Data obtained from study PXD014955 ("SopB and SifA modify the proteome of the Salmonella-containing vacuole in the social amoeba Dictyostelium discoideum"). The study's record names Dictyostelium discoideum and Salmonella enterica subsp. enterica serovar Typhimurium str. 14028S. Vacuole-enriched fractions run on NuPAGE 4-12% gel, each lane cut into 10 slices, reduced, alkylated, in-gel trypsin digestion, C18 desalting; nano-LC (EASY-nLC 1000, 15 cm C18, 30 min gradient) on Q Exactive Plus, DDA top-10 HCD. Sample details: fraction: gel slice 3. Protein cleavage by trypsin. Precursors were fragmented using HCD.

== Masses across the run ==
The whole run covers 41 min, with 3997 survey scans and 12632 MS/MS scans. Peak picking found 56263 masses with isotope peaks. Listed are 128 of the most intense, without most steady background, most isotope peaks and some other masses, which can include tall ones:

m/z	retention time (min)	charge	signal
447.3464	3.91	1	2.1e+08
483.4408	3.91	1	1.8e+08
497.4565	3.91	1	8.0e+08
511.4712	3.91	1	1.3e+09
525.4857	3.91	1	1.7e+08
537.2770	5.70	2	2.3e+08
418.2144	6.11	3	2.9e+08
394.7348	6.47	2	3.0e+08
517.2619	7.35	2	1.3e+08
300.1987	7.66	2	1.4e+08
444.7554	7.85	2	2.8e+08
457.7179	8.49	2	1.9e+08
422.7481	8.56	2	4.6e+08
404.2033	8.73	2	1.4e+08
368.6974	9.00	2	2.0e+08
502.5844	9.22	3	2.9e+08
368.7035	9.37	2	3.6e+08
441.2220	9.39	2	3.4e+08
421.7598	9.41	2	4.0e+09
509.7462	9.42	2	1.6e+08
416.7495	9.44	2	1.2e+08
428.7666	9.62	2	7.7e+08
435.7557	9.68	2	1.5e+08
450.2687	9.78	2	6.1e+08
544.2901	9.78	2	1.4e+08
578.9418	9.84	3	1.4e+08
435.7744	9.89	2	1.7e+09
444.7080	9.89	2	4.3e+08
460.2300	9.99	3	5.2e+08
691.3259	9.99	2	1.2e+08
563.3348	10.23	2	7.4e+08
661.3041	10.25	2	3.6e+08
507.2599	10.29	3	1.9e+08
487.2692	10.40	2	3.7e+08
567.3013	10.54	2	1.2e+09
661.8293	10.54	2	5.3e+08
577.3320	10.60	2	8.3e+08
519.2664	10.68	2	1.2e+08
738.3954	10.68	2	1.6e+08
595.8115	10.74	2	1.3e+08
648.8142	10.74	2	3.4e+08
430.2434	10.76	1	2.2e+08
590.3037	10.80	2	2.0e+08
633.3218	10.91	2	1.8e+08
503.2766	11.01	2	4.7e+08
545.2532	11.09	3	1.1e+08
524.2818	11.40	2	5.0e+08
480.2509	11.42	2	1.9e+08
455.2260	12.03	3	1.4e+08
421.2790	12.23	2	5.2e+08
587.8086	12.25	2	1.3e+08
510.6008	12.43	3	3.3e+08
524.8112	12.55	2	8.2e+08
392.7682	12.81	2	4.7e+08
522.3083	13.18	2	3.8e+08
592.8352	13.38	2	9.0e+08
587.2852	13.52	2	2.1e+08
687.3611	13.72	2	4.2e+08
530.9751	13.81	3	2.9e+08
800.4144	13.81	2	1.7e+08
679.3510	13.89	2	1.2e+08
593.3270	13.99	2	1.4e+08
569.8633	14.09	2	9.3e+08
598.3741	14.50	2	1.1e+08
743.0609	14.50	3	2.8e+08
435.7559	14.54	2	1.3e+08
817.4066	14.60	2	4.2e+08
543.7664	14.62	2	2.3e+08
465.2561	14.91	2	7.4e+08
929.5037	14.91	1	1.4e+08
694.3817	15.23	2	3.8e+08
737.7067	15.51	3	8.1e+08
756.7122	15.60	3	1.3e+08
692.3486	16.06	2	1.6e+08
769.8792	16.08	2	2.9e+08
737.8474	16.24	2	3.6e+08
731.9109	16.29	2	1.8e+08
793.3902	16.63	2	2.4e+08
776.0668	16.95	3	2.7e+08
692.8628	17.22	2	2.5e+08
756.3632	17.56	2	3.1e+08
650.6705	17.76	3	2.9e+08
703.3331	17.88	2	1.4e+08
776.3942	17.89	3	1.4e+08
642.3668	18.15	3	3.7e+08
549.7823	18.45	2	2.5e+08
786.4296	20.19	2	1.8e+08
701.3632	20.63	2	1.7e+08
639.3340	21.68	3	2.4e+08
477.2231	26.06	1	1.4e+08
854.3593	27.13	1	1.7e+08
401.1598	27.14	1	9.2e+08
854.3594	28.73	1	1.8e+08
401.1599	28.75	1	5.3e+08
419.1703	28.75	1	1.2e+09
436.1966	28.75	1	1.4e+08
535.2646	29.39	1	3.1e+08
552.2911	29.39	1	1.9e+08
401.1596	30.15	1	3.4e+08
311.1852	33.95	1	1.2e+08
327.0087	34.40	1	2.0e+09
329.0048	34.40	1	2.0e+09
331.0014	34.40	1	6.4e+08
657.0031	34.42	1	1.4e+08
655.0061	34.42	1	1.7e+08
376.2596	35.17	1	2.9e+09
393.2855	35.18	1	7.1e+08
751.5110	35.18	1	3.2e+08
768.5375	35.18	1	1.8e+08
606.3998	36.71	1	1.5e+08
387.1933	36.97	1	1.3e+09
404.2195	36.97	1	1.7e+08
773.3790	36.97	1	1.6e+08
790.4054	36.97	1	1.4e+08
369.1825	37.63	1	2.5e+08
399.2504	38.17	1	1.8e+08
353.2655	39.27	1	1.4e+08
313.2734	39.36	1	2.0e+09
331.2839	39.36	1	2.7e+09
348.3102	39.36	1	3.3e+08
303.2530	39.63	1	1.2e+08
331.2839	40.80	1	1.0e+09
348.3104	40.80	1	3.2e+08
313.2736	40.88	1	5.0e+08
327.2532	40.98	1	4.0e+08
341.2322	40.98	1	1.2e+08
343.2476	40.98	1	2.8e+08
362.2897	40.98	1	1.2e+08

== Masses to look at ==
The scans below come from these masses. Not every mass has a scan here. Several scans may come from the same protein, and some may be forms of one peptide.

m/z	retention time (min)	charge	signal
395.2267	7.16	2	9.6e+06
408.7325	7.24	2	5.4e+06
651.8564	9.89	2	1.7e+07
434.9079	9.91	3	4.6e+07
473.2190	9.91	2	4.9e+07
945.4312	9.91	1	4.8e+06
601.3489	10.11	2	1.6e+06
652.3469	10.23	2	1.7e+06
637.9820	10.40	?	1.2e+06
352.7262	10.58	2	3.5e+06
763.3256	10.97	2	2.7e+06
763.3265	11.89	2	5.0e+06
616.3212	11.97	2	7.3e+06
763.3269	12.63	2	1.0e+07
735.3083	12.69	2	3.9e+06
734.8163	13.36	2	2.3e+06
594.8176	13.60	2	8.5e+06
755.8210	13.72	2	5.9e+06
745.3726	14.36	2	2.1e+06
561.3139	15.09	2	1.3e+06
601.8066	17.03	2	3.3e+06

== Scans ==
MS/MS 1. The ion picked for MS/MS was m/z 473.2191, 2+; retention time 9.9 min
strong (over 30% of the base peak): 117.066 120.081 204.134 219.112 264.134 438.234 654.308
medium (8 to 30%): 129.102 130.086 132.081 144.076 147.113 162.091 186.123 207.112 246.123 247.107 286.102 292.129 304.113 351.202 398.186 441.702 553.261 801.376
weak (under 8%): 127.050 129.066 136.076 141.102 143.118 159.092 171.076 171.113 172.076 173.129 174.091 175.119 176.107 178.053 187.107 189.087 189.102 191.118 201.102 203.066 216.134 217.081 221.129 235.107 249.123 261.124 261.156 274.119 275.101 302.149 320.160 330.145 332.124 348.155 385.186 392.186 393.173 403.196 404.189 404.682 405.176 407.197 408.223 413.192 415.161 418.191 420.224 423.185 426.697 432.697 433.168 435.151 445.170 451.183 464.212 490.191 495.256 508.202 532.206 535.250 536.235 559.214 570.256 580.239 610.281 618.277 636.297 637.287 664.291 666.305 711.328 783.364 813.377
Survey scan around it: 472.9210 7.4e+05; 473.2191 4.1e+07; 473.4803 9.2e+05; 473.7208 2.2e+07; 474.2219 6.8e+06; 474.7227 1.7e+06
Fragment ions: y1 147.11 | y2 204.13 | y3 351.20 | y4 438.23 | y5 553.26 | y6 654.31 | y7 801.38 | b2 292.13 | b3 393.17 | b4 508.20 | y1-H2O 129.10 | y1-NH3 130.09 | y2-H2O 186.12 | y2-NH3 187.11 | y4-H2O 420.22 | y5-H2O 535.25 | y5-NH3 536.24 | y6-H2O 636.30 | y6-NH3 637.29 | y7-H2O 783.36 | y7-H2O(2+) 392.19 | b2-H2O 274.12 | b4-H2O 490.19 | a1 117.07 | a2 264.13 | parent-H2O(2+) 464.21 | internal TD-CO 189.09 | internal DS 203.07 | internal SF-CO 207.11 | internal TD 217.08 | internal FT-CO 221.13 | internal SF 235.11 | internal FT 249.12 | internal TDS-H2O 286.10 | internal TDS 304.11 | internal FTDS 451.18 | Imm-F 120.08
Peptide: [Carbamidomethyl]-SFTDSFGK
Certainty: 0.90
From: Major vault protein beta (mvpB, P54659)

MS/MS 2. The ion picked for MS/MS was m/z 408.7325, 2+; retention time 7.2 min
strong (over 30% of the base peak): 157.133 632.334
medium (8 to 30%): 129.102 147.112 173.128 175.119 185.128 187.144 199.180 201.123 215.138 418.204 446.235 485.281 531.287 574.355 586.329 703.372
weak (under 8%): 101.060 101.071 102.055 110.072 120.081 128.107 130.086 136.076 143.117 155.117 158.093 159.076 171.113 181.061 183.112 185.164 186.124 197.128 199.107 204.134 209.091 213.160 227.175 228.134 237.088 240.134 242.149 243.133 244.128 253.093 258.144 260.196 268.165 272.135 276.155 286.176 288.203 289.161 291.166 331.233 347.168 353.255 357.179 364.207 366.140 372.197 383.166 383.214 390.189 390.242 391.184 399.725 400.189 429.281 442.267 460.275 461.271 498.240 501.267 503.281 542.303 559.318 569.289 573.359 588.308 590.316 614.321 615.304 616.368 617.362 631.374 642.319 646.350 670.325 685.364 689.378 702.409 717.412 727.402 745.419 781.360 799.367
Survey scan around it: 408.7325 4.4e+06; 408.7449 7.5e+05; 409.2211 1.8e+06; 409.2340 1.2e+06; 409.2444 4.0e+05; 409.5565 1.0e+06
Fragment ions: y1 175.12 | y2 289.16 | y3 418.20 | y4 531.29 | y5 632.33 | y6 745.42 | b2 185.13 | b3 286.18 | y1-NH3 158.09 | y2-NH3 272.14 | y3-H2O 400.19 | y5-H2O 614.32 | y5-NH3 615.30 | y6-H2O 727.40 | y6-H2O(2+) 364.21 | b3-H2O 268.17 | a2 157.13 | parent-H2O(2+) 399.73 | internal IT-CO 187.14 | internal IT-H2O 197.13 | internal IT 215.14 | internal LT[Formyl] 243.13 | internal LT[Formyl]N 357.18
Peptide: AITLT[Formyl]NR
Certainty: 0.90
From: Major vault protein beta (mvpB, P54659)

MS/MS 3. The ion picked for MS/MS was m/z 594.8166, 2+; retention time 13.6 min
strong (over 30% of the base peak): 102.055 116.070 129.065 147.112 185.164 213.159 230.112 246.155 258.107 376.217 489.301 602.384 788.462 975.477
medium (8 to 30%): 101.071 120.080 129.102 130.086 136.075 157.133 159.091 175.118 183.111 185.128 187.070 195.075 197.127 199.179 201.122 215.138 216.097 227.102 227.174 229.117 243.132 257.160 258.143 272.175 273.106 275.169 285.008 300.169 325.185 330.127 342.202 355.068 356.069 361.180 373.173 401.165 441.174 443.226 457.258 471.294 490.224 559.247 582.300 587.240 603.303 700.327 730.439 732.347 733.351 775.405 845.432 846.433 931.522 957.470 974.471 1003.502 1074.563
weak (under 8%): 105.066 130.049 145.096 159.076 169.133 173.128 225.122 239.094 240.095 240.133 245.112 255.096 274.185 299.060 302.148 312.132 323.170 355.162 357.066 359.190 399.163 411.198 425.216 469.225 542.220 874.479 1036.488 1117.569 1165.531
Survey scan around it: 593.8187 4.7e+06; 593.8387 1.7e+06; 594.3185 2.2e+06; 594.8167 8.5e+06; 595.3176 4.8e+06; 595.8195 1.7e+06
Fragment ions: y1 147.11 | y2 275.17 | y3 376.22 | y4 489.30 | y5 602.38 | y6 788.46 | y7 931.52 | b2 129.07 | b3 258.11 | b4 401.17 | b5 587.24 | b6 700.33 | y1-H2O 129.10 | y1-NH3 130.09 | y2-H2O 257.16 | y2-NH3 258.14 | y3-NH3 359.19 | y4-H2O 471.29 | y7-H2O(2+) 457.26 | b3-H2O 240.10 | a2 101.07 | a3 230.11 | a5 559.25 | internal GEE[Methyl] 330.13 | internal E[Methyl]WI-H2O 425.22 | internal E[Methyl]WI 443.23 | Imm-E 102.06 | Imm-W 159.09
Peptide: AGEE[Methyl]WIITQK
Certainty: 0.90
From: Major vault protein beta (mvpB, P54659)

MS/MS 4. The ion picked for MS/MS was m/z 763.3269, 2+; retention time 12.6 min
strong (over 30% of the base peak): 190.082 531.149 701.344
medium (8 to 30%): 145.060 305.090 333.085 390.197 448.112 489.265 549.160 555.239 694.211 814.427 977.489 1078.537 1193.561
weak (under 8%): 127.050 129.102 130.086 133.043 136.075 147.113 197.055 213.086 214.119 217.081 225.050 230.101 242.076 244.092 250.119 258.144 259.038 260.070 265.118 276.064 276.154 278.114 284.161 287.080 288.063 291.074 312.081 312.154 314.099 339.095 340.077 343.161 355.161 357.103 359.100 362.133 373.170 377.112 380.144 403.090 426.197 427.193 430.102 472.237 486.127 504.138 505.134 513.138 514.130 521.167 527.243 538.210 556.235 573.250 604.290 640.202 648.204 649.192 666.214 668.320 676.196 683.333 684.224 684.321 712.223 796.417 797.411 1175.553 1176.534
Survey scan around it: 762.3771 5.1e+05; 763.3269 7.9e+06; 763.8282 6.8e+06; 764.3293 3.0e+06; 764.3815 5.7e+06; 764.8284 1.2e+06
Fragment ions: y1 147.11 | y2 276.15 | y3 390.20 | y4 489.27 | y5 604.29 | y6 701.34 | y7 814.43 | y8 977.49 | y9 1078.54 | y10 1193.56 | b2 333.09 | b3 448.11 | b4 549.16 | b5 712.22 | y1-H2O 129.10 | y1-NH3 130.09 | y2-H2O 258.14 | y3-NH3 373.17 | y4-NH3 472.24 | y6-H2O 683.33 | y6-NH3 684.32 | y7-H2O 796.42 | y10-H2O 1175.55 | y10-NH3 1176.53 | b3-H2O 430.10 | b4-H2O 531.15 | b5-H2O 694.21 | a1 145.06 | a2 305.09 | a4 521.17 | a5 684.22 | internal PD 213.09 | internal VN 214.12 | internal DT 217.08 | internal NE 244.09 | internal TY 265.12 | internal C[Carbamidomethyl]D 276.06 | internal PDV 312.15 | internal VNE 343.16 | internal C[Carbamidomethyl]DT-H2O 359.10 | internal DTY-H2O 362.13 | internal C[Carbamidomethyl]DT 377.11 | internal DTY 380.14 | internal PDVN 426.20 | internal PDVNE 555.24 | Imm-C(cam) 133.04 | Imm-Y 136.08
Peptide: [Carbamidomethyl]-DC[Carbamidomethyl]DTYIPDVNEK
Certainty: 0.85
Close rivals: D[Carbamidomethyl]C[Carbamidomethyl]DTYIPDVNEK, 0.05
Localization is not certain.
From: Major vault protein beta (mvpB, P54659)

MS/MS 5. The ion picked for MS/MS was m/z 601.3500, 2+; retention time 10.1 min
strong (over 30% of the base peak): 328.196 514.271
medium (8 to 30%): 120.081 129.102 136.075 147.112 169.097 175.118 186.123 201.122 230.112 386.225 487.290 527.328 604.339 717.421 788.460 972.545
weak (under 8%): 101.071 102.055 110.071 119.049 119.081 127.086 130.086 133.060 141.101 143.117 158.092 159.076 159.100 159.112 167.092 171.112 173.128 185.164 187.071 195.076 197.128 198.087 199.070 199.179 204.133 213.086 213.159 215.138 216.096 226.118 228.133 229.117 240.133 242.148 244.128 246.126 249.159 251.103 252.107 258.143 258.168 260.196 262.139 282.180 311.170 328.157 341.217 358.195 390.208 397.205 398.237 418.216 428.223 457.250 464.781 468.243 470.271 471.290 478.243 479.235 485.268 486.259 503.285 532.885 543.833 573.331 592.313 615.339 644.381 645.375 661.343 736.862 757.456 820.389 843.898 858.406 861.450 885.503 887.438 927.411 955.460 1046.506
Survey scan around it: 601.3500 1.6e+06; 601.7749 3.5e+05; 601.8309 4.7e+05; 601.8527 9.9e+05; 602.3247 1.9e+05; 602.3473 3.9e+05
Fragment ions: y1 175.12 | y3 390.21 | y5 604.34 | y6 717.42 | y7 788.46 | y8(2+) 487.29 | y9(2+) 543.83 | b2 229.12 | b4 485.27 | y1-NH3 158.09 | b3-NH3 397.21 | b4-NH3 468.24 | a2 201.12 | internal K[Carbamidomethyl]AIT 471.29
Peptide: DIK[Carbamidomethyl]AITLTNR
Certainty: 0.75
Close rivals: something else, 0.25
From: Major vault protein beta (mvpB, P54659), if the peptide is right

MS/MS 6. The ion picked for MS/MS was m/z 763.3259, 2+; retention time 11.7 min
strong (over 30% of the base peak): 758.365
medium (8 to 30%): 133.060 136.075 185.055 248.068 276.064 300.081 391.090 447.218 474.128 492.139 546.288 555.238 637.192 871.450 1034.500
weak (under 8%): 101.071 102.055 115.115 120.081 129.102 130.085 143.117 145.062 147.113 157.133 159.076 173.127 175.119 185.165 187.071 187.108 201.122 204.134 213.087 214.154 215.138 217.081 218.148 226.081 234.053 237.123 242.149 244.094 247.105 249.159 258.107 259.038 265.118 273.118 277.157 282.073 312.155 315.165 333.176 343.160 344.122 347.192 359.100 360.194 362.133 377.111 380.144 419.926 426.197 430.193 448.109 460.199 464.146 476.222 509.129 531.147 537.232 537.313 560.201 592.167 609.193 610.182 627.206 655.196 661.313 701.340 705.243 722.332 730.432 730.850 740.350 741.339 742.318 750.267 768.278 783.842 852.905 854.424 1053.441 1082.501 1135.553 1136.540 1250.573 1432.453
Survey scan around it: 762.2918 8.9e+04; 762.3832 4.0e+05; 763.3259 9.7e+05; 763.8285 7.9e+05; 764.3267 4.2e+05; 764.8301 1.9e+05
Fragment ions: y1 147.11 | y2 333.18 | y3 447.22 | y4 546.29 | y5 661.31 | y6 758.37 | y7 871.45 | y8 1034.50 | y9 1135.55 | y10 1250.57 | b2 276.06 | b3 391.09 | b4 492.14 | b5 655.20 | b6 768.28 | y1-H2O 129.10 | y1-NH3 130.09 | y2-H2O 315.17 | y3-NH3 430.19 | y6-H2O 740.35 | y6-NH3 741.34 | y7-NH3 854.42 | b4-H2O 474.13 | b5-H2O 637.19 | b6-H2O 750.27 | a2 248.07 | a5 627.21 | internal PD 213.09 | internal DT 217.08 | internal TY-CO 237.12 | internal TY-H2O 247.11 | internal TY 265.12 | internal PDV 312.16 | internal C[Carbamidomethyl]DT-H2O 359.10 | internal DTY-H2O 362.13 | internal C[Carbamidomethyl]DT 377.11 | internal DTY 380.14 | internal PDVN 426.20 | Imm-Y 136.08
Peptide: DC[Carbamidomethyl]DTYIPDVNE[Carbamidomethyl]K
Certainty: 0.75
Close rivals: something else, 0.25
From: Major vault protein beta (mvpB, P54659), if the peptide is right

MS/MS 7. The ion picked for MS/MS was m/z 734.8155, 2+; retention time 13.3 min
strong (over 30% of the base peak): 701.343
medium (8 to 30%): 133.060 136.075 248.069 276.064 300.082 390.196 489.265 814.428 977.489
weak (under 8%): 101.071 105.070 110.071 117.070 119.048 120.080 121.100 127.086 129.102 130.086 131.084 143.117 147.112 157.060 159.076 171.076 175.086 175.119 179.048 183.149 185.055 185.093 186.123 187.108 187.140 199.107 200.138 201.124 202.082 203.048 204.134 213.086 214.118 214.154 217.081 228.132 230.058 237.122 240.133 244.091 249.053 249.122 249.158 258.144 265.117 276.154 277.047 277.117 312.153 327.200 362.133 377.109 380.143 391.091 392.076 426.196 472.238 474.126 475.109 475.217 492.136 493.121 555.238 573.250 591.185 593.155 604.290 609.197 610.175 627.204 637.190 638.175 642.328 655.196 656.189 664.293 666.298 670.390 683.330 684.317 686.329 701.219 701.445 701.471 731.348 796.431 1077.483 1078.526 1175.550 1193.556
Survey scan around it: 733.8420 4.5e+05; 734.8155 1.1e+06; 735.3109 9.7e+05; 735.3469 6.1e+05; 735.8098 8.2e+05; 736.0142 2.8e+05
Relative to scan 4, this peptide measures about 57.02 Da lighter. The peaks in common include that scan's y3, y4, y5, y6, y7, y8, y9 and y10. Moved by the same mass: that scan's b2 to 276.06, b3 to 391.09, b4 to 492.14, b5 to 655.20.
Fragment ions: y1 147.11 | y2 276.15 | y3 390.20 | y4 489.27 | y5 604.29 | y6 701.34 | y7 814.43 | y8 977.49 | y9 1078.53 | y10 1193.56 | b2 276.06 | b3 391.09 | b4 492.14 | b5 655.20 | y1-H2O 129.10 | y1-NH3 130.09 | y2-H2O 258.14 | y4-NH3 472.24 | y6-H2O 683.33 | y6-NH3 684.32 | y10-H2O 1175.55 | b4-H2O 474.13 | b5-H2O 637.19 | a2 248.07 | a5 627.20 | internal PD-CO 185.09 | internal VN-CO 186.12 | internal PD 213.09 | internal VN 214.12 | internal DT 217.08 | internal TY-CO 237.12 | internal NE 244.09 | internal TY 265.12 | internal PDV 312.15 | internal DTY-H2O 362.13 | internal C[Carbamidomethyl]DT 377.11 | internal DTY 380.14 | internal PDVN 426.20 | internal PDVNE 555.24 | Imm-Y 136.08
Peptide: DC[Carbamidomethyl]DTYIPDVNEK
Certainty: 0.99
From: Major vault protein beta (mvpB, P54659)

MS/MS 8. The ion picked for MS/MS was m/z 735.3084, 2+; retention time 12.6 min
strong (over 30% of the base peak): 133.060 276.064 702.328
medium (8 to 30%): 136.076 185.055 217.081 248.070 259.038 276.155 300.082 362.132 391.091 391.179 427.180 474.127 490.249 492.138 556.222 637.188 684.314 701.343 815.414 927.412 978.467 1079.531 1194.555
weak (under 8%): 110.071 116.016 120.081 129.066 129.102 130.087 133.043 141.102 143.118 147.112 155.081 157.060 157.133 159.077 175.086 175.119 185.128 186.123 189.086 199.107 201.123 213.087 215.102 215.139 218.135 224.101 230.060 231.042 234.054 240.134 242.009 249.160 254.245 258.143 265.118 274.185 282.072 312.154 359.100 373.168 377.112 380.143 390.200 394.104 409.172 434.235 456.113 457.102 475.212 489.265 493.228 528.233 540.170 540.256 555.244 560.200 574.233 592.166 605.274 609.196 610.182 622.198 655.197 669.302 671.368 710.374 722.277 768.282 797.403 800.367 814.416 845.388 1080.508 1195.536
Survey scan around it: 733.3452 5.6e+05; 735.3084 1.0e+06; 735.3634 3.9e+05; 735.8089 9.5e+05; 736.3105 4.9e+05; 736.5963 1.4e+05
Relative to scan 7, the neutral mass is about 0.99 Da heavier. Shared peaks include that scan's b2, b3, b4, b5, y1 and y2. Moved by the same mass: that scan's y3 to 391.18, y4 to 490.25, y5 to 605.27, y6 to 702.33, y7 to 815.41.
Fragment ions: y1 147.11 | y2 276.16 | y3 391.18 | y4 490.25 | y5 605.27 | y6 702.33 | y7 815.41 | y8 978.47 | y9 1079.53 | y9(2+) 540.26 | y10 1194.56 | b2 276.06 | b3 391.09 | b4 492.14 | b5 655.20 | b6 768.28 | y1-H2O 129.10 | y1-NH3 130.09 | y2-H2O 258.14 | y3-H2O 373.17 | y6-H2O 684.31 | y7-H2O 797.40 | b4-H2O 474.13 | b5-H2O 637.19 | a2 248.07 | internal DT-CO 189.09 | internal PD 213.09 | internal DV 215.10 | internal DT 217.08 | internal TY 265.12 | internal PDV 312.15 | internal C[Carbamidomethyl]DT-H2O 359.10 | internal DTY-H2O 362.13 | internal C[Carbamidomethyl]DT 377.11 | internal DTY 380.14 | internal PDVN[Deamidated] 427.18 | internal DTYI 493.23 | internal C[Carbamidomethyl]DTY 540.17 | internal PDVN[Deamidated]E 556.22 | Imm-C(cam) 133.04 | Imm-Y 136.08
Peptide: DC[Carbamidomethyl]DTYIPDVN[Deamidated]EK
Certainty: 0.98
From: Major vault protein beta (mvpB, P54659)

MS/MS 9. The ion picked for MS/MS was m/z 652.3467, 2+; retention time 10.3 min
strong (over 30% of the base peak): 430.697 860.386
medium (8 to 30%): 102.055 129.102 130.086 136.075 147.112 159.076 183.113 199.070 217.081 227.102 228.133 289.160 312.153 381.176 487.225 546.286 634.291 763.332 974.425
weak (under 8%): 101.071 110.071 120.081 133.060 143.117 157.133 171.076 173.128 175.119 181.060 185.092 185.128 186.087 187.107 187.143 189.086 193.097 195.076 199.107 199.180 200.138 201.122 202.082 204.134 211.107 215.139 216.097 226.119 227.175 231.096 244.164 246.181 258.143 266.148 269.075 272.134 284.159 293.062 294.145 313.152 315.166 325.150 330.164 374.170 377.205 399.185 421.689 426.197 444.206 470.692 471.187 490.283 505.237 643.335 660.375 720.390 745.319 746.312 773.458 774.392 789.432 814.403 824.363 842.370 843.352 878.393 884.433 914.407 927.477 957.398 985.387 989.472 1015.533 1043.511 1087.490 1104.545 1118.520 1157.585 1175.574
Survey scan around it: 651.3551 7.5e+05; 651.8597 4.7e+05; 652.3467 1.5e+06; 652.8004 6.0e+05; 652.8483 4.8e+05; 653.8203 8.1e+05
Fragment ions: y1 147.11 | y3 377.21 | y4 490.28 | y6 789.43 | y9 1104.55 | y10 1175.57 | b2 200.14 | b7 814.40 | b8 927.48 | b10 1157.59 | y1-H2O 129.10 | y1-NH3 130.09 | y2-H2O 258.14 | b2-NH3 183.11 | b7-NH3(2+) 399.19 | parent-H2O(2+) 643.34 | Imm-E 102.06
Peptide: KAGEEWIITQ[Deamidated]K
Certainty: 0.40
Close rivals: something else, 0.60
From: Major vault protein beta (mvpB, P54659), if the peptide is right

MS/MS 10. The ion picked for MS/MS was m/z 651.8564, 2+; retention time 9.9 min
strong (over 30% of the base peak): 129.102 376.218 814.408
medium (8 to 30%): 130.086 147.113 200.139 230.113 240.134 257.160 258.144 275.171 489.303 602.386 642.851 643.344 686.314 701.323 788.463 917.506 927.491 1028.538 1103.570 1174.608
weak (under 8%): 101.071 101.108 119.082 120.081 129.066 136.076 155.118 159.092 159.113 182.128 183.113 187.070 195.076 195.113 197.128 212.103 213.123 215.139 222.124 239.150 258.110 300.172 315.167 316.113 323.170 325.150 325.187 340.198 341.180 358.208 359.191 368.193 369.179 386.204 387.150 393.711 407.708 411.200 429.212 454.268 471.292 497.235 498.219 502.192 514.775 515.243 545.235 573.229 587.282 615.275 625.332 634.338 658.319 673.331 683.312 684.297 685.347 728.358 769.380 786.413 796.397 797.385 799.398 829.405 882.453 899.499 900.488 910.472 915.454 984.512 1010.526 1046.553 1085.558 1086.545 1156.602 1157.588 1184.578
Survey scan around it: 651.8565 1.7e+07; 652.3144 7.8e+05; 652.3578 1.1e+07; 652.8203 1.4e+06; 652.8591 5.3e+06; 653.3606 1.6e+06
Against scan 3, the neutral mass is about 114.08 Da heavier. The peaks in common include scan 3's y1, y2, y3, y4, y5 and y6. Moved by the same mass: scan 3's b4 to 515.24 (b5 here), b5 to 701.32 (b6 here), b6 to 814.41 (b7 here).
Fragment ions: y1 147.11 | y2 275.17 | y3 376.22 | y4 489.30 | y5 602.39 | y6 788.46 | y7 917.51 | y8 1046.55 | y9 1103.57 | y10 1174.61 | b2 200.14 | b3 257.16 | b4 386.20 | b5 515.24 | b6 701.32 | b7 814.41 | b7(2+) 407.71 | b8 927.49 | b9 1028.54 | b9(2+) 514.78 | b10 1156.60 | y1-H2O 129.10 | y1-NH3 130.09 | y2-NH3 258.14 | y3-H2O 358.21 | y3-NH3 359.19 | y4-H2O 471.29 | y7-H2O 899.50 | y7-NH3 900.49 | y9-H2O 1085.56 | y9-NH3 1086.55 | y10-NH3 1157.59 | b2-H2O 182.13 | b2-NH3 183.11 | b3-H2O 239.15 | b3-NH3 240.13 | b4-H2O 368.19 | b4-NH3 369.18 | b5-H2O 497.24 | b5-NH3 498.22 | b6-H2O 683.31 | b6-NH3 684.30 | b7-H2O 796.40 | b7-NH3 797.39 | b8-NH3 910.47 | b9-H2O 1010.53 | a1 101.11 | a6 673.33 | a7 786.41 | parent-H2O(2+) 642.85 | parent-NH3(2+) 643.34 | internal AG 129.07 | internal GE 187.07 | internal IT-H2O 197.13 | internal TQ-H2O 212.10 | internal IT 215.14 | internal TQ 230.11 | internal AGE 258.11 | internal WI 300.17 | internal GEE 316.11 | internal AGEE 387.15 | internal EWI-H2O 411.20 | internal EWI 429.21 | internal GEEW 502.19 | Imm-Q 101.07 | Imm-W 159.09
Peptide: KAGEEWIITQK
Certainty: 0.99
From: Major vault protein beta (mvpB, P54659)

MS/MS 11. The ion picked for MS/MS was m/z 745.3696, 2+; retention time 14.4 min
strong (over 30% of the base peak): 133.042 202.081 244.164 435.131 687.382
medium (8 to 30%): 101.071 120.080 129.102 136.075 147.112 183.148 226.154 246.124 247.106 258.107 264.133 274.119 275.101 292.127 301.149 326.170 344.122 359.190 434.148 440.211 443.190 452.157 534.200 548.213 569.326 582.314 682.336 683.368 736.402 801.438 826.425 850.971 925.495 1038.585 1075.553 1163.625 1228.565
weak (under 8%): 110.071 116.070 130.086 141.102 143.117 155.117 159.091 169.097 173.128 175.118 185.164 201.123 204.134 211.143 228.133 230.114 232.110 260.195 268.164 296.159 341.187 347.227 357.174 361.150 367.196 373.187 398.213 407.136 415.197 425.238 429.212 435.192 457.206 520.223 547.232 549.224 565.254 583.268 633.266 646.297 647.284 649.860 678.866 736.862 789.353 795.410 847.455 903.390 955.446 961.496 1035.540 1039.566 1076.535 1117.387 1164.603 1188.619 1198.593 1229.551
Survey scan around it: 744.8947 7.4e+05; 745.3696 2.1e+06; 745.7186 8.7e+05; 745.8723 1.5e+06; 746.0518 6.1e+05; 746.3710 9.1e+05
Fragment ions: y1 147.11 | y2 244.16 | y3 359.19 | y5 569.33 | y6 683.37 | y7 826.43 | y8 925.50 | y9 1038.59 | b2 292.13 | b3 452.16 | y1-H2O 129.10 | y1-NH3 130.09 | y2-H2O 226.15 | b2-H2O 274.12 | b2-NH3 275.10 | b3-H2O 434.15 | b3-NH3 435.13 | b4-H2O 547.23 | b4-NH3 548.21 | b5-H2O 646.30 | b5-NH3 647.28 | b6-H2O 789.35 | b7-H2O 903.39 | b10-H2O 1228.57 | b10-NH3 1229.55 | a1 101.07 | a2 264.13 | internal PI-CO 183.15 | internal PI 211.14 | internal E[Methyl]N-CO 230.11 | internal E[Methyl]N 258.11 | internal PID 326.17 | internal VE[Methyl]N 357.17 | internal C[Carbamidomethyl]IV 373.19 | internal NPID 440.21 | Imm-C(cam) 133.04 | Imm-Y 136.08
Peptide: QYC[Carbamidomethyl]IVE[Methyl]NPIDPK
Certainty: 0.90
From: Major vault protein beta (mvpB, P54659)

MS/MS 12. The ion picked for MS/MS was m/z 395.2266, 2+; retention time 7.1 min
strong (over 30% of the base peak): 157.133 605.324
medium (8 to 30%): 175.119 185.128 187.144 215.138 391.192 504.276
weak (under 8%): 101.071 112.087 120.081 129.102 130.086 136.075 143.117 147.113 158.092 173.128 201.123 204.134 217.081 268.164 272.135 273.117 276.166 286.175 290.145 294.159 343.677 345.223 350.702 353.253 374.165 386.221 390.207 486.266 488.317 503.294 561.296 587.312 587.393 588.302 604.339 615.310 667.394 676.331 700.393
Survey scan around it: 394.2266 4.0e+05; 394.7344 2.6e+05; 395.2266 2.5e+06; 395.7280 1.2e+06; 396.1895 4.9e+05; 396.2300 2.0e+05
Against scan 2, the neutral mass is about 27.01 Da lighter. The peaks in common include that scan's b2, b3 and y1. Shifted by that mass: scan 2's y3 to 391.19, y4 to 504.28, y5 to 605.32.
Fragment ions: y1 175.12 | y2 290.15 | y3 391.19 | y4 504.28 | y5 605.32 | b2 185.13 | b3 286.18 | y1-NH3 158.09 | y2-H2O 272.14 | y2-NH3 273.12 | y3-NH3 374.17 | y4-H2O 486.27 | y5-H2O 587.31 | y5-NH3 588.30 | y5-H2O(2+) 294.16 | y6-H2O 700.39 | y6-H2O(2+) 350.70 | b3-H2O 268.16 | a2 157.13 | parent-H2O(2+) 386.22 | internal IT-CO 187.14 | internal IT 215.14 | internal TN[Deamidated] 217.08 | Imm-R-NH3 112.09
Peptide: AITLTN[Deamidated]R
Certainty: 0.99
From: Major vault protein beta (mvpB, P54659)

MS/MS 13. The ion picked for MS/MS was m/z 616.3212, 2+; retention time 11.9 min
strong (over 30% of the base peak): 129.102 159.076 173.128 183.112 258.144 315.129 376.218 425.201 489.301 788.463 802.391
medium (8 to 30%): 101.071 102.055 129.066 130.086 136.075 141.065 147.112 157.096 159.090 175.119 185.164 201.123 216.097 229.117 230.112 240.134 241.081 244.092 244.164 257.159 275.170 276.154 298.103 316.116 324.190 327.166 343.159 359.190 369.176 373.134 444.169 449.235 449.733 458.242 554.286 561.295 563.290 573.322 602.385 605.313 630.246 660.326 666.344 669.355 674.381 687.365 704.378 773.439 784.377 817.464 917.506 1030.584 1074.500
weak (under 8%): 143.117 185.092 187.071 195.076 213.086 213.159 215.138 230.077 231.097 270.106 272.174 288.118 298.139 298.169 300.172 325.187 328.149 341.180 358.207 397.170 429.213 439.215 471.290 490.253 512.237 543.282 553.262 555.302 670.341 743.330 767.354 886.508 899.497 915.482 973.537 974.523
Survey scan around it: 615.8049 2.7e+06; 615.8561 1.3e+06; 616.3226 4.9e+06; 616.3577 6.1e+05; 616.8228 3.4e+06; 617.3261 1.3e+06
Relative to scan 3, this peptide measures about 43.01 Da heavier. The peaks in common include scan 3's b2, y1, y2, y3, y4, y5 and y6. Moved by the same mass: scan 3's b4 to 444.17, b5 to 630.25, b6 to 743.33.
Fragment ions: y1 147.11 | y2 275.17 | y3 376.22 | y4 489.30 | y5 602.39 | y6 788.46 | y7 917.51 | b2 129.07 | b3 315.13 | b4 444.17 | b5 630.25 | b6 743.33 | y1-H2O 129.10 | y1-NH3 130.09 | y2-H2O 257.16 | y2-NH3 258.14 | y3-H2O 358.21 | y3-NH3 359.19 | y4-H2O 471.29 | y7-H2O 899.50 | y8-H2O(2+) 543.28 | a2 101.07 | internal GE[Carbamidomethyl]E 373.13 | internal EWI 429.21 | Imm-E 102.06 | Imm-W 159.09
Peptide: AGE[Carbamidomethyl]EWIITQK
Certainty: 0.55
Close rivals: [Carbamidomethyl]-AGEEWIITQK, 0.20; something else, 0.25
Localization is not certain.
From: Major vault protein beta (mvpB, P54659), if the peptide is right

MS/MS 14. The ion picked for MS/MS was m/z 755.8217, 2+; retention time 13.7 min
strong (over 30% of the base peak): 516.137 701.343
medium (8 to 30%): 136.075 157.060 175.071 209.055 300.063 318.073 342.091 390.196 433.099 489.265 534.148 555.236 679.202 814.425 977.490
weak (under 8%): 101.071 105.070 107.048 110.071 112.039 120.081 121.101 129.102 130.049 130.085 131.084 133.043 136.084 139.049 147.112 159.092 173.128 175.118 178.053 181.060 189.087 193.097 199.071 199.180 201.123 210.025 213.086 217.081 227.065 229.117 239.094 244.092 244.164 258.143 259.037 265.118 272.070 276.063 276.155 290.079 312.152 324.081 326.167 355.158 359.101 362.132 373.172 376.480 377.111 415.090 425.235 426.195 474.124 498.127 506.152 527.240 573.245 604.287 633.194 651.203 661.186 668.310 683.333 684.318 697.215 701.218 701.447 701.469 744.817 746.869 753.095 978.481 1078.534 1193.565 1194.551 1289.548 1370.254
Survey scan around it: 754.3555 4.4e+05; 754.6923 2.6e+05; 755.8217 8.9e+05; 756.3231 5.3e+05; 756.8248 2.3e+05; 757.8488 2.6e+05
Compared with scan 4, this peptide measures about 15.01 Da lighter. Recurring here: that scan's y3, y4, y5, y6, y7, y8, y9 and y10. Shifted by that mass: scan 4's b2 to 318.07, b3 to 433.10, b4 to 534.15, b5 to 697.22.
Fragment ions: y1 147.11 | y2 276.16 | y3 390.20 | y4 489.27 | y5 604.29 | y6 701.34 | y7 814.43 | y8 977.49 | y9 1078.53 | y10 1193.57 | b2 318.07 | b3 433.10 | b4 534.15 | b5 697.22 | y1-H2O 129.10 | y1-NH3 130.09 | y2-H2O 258.14 | y3-NH3 373.17 | y6-H2O 683.33 | y6-NH3 684.32 | b2-H2O 300.06 | b3-H2O 415.09 | b4-H2O 516.14 | b5-H2O 679.20 | a1 130.05 | a2 290.08 | a4 506.15 | internal DT-CO 189.09 | internal DT-H2O 199.07 | internal PD 213.09 | internal DT 217.08 | internal NE 244.09 | internal TY 265.12 | internal C[Carbamidomethyl]D 276.06 | internal PDV 312.15 | internal IPD 326.17 | internal C[Carbamidomethyl]DT-H2O 359.10 | internal C[Carbamidomethyl]DT 377.11 | internal IPDV 425.24 | internal PDVN 426.20 | internal PDVNE 555.24 | Imm-C(cam) 133.04 | Imm-Y 136.08
Peptide: [Acetyl]-DC[Carbamidomethyl]DTYIPDVNEK
Certainty: 0.90
From: Major vault protein beta (mvpB, P54659)

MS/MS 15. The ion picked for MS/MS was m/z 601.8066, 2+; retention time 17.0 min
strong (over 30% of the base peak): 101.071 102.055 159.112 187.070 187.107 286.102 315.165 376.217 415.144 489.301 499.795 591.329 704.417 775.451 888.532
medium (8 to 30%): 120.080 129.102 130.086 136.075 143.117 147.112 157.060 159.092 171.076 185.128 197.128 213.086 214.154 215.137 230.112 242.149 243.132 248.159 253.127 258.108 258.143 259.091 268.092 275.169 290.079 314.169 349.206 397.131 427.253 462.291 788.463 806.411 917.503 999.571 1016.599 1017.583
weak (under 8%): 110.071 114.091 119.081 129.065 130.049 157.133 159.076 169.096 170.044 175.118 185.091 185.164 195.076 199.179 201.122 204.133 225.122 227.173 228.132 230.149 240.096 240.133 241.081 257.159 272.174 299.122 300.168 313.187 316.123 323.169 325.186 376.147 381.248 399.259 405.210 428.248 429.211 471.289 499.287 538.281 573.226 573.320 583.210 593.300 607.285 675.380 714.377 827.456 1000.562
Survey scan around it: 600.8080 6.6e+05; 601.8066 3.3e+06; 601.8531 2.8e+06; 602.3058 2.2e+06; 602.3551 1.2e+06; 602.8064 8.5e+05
Against scan 3, the neutral mass is about 13.98 Da heavier. Recurring here: that scan's y1, y2, y3, y4 and y6. Moved by the same mass: scan 3's b4 to 415.14.
Fragment ions: y1 147.11 | y2 275.17 | y3 376.22 | y4 489.30 | y6 788.46 | y7 917.50 | b2 157.06 | b3 286.10 | b4 415.14 | y1-H2O 129.10 | y1-NH3 130.09 | y2-H2O 257.16 | y2-NH3 258.14 | y4-H2O 471.29 | b3-H2O 268.09 | b4-H2O 397.13 | b5-H2O 583.21 | a2 129.07 | a3 258.11 | internal EWI 429.21 | Imm-Q 101.07 | Imm-E 102.06 | Imm-W 159.09
Peptide: [Formyl]-AGEEWIITQK
Certainty: 0.85
Close rivals: something else, 0.15
From: Major vault protein beta (mvpB, P54659)

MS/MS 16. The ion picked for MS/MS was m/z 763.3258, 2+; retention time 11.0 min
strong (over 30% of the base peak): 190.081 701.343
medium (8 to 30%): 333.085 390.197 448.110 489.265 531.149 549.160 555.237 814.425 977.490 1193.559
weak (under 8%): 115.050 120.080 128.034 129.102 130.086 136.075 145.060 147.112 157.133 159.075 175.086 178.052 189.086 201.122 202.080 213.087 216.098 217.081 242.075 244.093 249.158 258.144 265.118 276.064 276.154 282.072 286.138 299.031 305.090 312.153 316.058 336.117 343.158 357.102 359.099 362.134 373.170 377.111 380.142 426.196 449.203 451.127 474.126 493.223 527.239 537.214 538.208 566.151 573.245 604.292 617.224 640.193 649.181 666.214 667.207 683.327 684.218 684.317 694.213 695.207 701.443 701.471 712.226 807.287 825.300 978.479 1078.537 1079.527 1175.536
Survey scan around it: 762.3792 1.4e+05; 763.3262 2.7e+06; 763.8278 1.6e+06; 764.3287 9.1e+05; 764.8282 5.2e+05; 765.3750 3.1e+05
Fragment ions: y1 147.11 | y2 276.15 | y3 390.20 | y4 489.27 | y5 604.29 | y6 701.34 | y7 814.43 | y8 977.49 | y9 1078.54 | y10 1193.56 | b2 333.09 | b3 448.11 | b4 549.16 | b5 712.23 | b6 825.30 | y1-H2O 129.10 | y1-NH3 130.09 | y2-H2O 258.14 | y3-NH3 373.17 | y6-H2O 683.33 | y6-NH3 684.32 | b4-H2O 531.15 | b5-H2O 694.21 | b6-H2O 807.29 | a1 145.06 | a2 305.09 | internal DT-CO 189.09 | internal PD 213.09 | internal NE-CO 216.10 | internal DT 217.08 | internal NE 244.09 | internal TY 265.12 | internal C[Carbamidomethyl]D 276.06 | internal PDV 312.15 | internal VNE 343.16 | internal C[Carbamidomethyl]DT-H2O 359.10 | internal DTY-H2O 362.13 | internal C[Carbamidomethyl]DT 377.11 | internal DTY 380.14 | internal PDVN 426.20 | internal PDVNE 555.24 | Imm-Y 136.08
Peptide: D[Carbamidomethyl]C[Carbamidomethyl]DTYIPDVNEK
Certainty: 0.45
Close rivals: [Carbamidomethyl]-DC[Carbamidomethyl]DTYIPDVNEK, 0.40
Localization is not certain.
From: Major vault protein beta (mvpB, P54659)

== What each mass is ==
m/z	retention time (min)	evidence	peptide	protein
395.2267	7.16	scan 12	AITLTN[Deamidated]R	mvpB
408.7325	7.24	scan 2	AITLT[Formyl]NR	mvpB
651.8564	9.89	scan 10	KAGEEWIITQK	mvpB
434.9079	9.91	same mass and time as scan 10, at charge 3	KAGEEWIITQK	mvpB
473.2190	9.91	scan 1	[Carbamidomethyl]-SFTDSFGK	mvpB
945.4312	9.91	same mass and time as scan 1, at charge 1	[Carbamidomethyl]-SFTDSFGK	mvpB
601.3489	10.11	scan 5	DIK[Carbamidomethyl]AITLTNR (uncertain)	mvpB, if the peptide is right
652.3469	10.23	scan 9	KAGEEWIITQ[Deamidated]K (only a guess)	mvpB, if the peptide is right
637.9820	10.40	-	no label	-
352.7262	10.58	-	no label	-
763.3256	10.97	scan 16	D[Carbamidomethyl]C[Carbamidomethyl]DTYIPDVNEK (site uncertain)	mvpB
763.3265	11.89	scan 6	DC[Carbamidomethyl]DTYIPDVNE[Carbamidomethyl]K (uncertain)	mvpB, if the peptide is right
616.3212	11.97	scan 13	AGE[Carbamidomethyl]EWIITQK (uncertain)	mvpB, if the peptide is right
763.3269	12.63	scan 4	[Carbamidomethyl]-DC[Carbamidomethyl]DTYIPDVNEK (site uncertain)	mvpB
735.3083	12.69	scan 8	DC[Carbamidomethyl]DTYIPDVN[Deamidated]EK	mvpB
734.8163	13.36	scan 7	DC[Carbamidomethyl]DTYIPDVNEK	mvpB
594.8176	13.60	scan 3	AGEE[Methyl]WIITQK	mvpB
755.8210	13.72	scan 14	[Acetyl]-DC[Carbamidomethyl]DTYIPDVNEK	mvpB
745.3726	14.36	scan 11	QYC[Carbamidomethyl]IVE[Methyl]NPIDPK	mvpB
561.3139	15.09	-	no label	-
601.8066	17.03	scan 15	[Formyl]-AGEEWIITQK	mvpB

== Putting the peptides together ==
- Scans 1, 2, 3, 4, 7, 8, 10, 11, 12, 14, 15 and 16: 6 peptides of Major vault protein beta (mvpB, P54659). These scans cover residues 242-249, 252-274 and 281-299 of its 846 residues. Scans 5, 6, 9 and 13 may belong here too.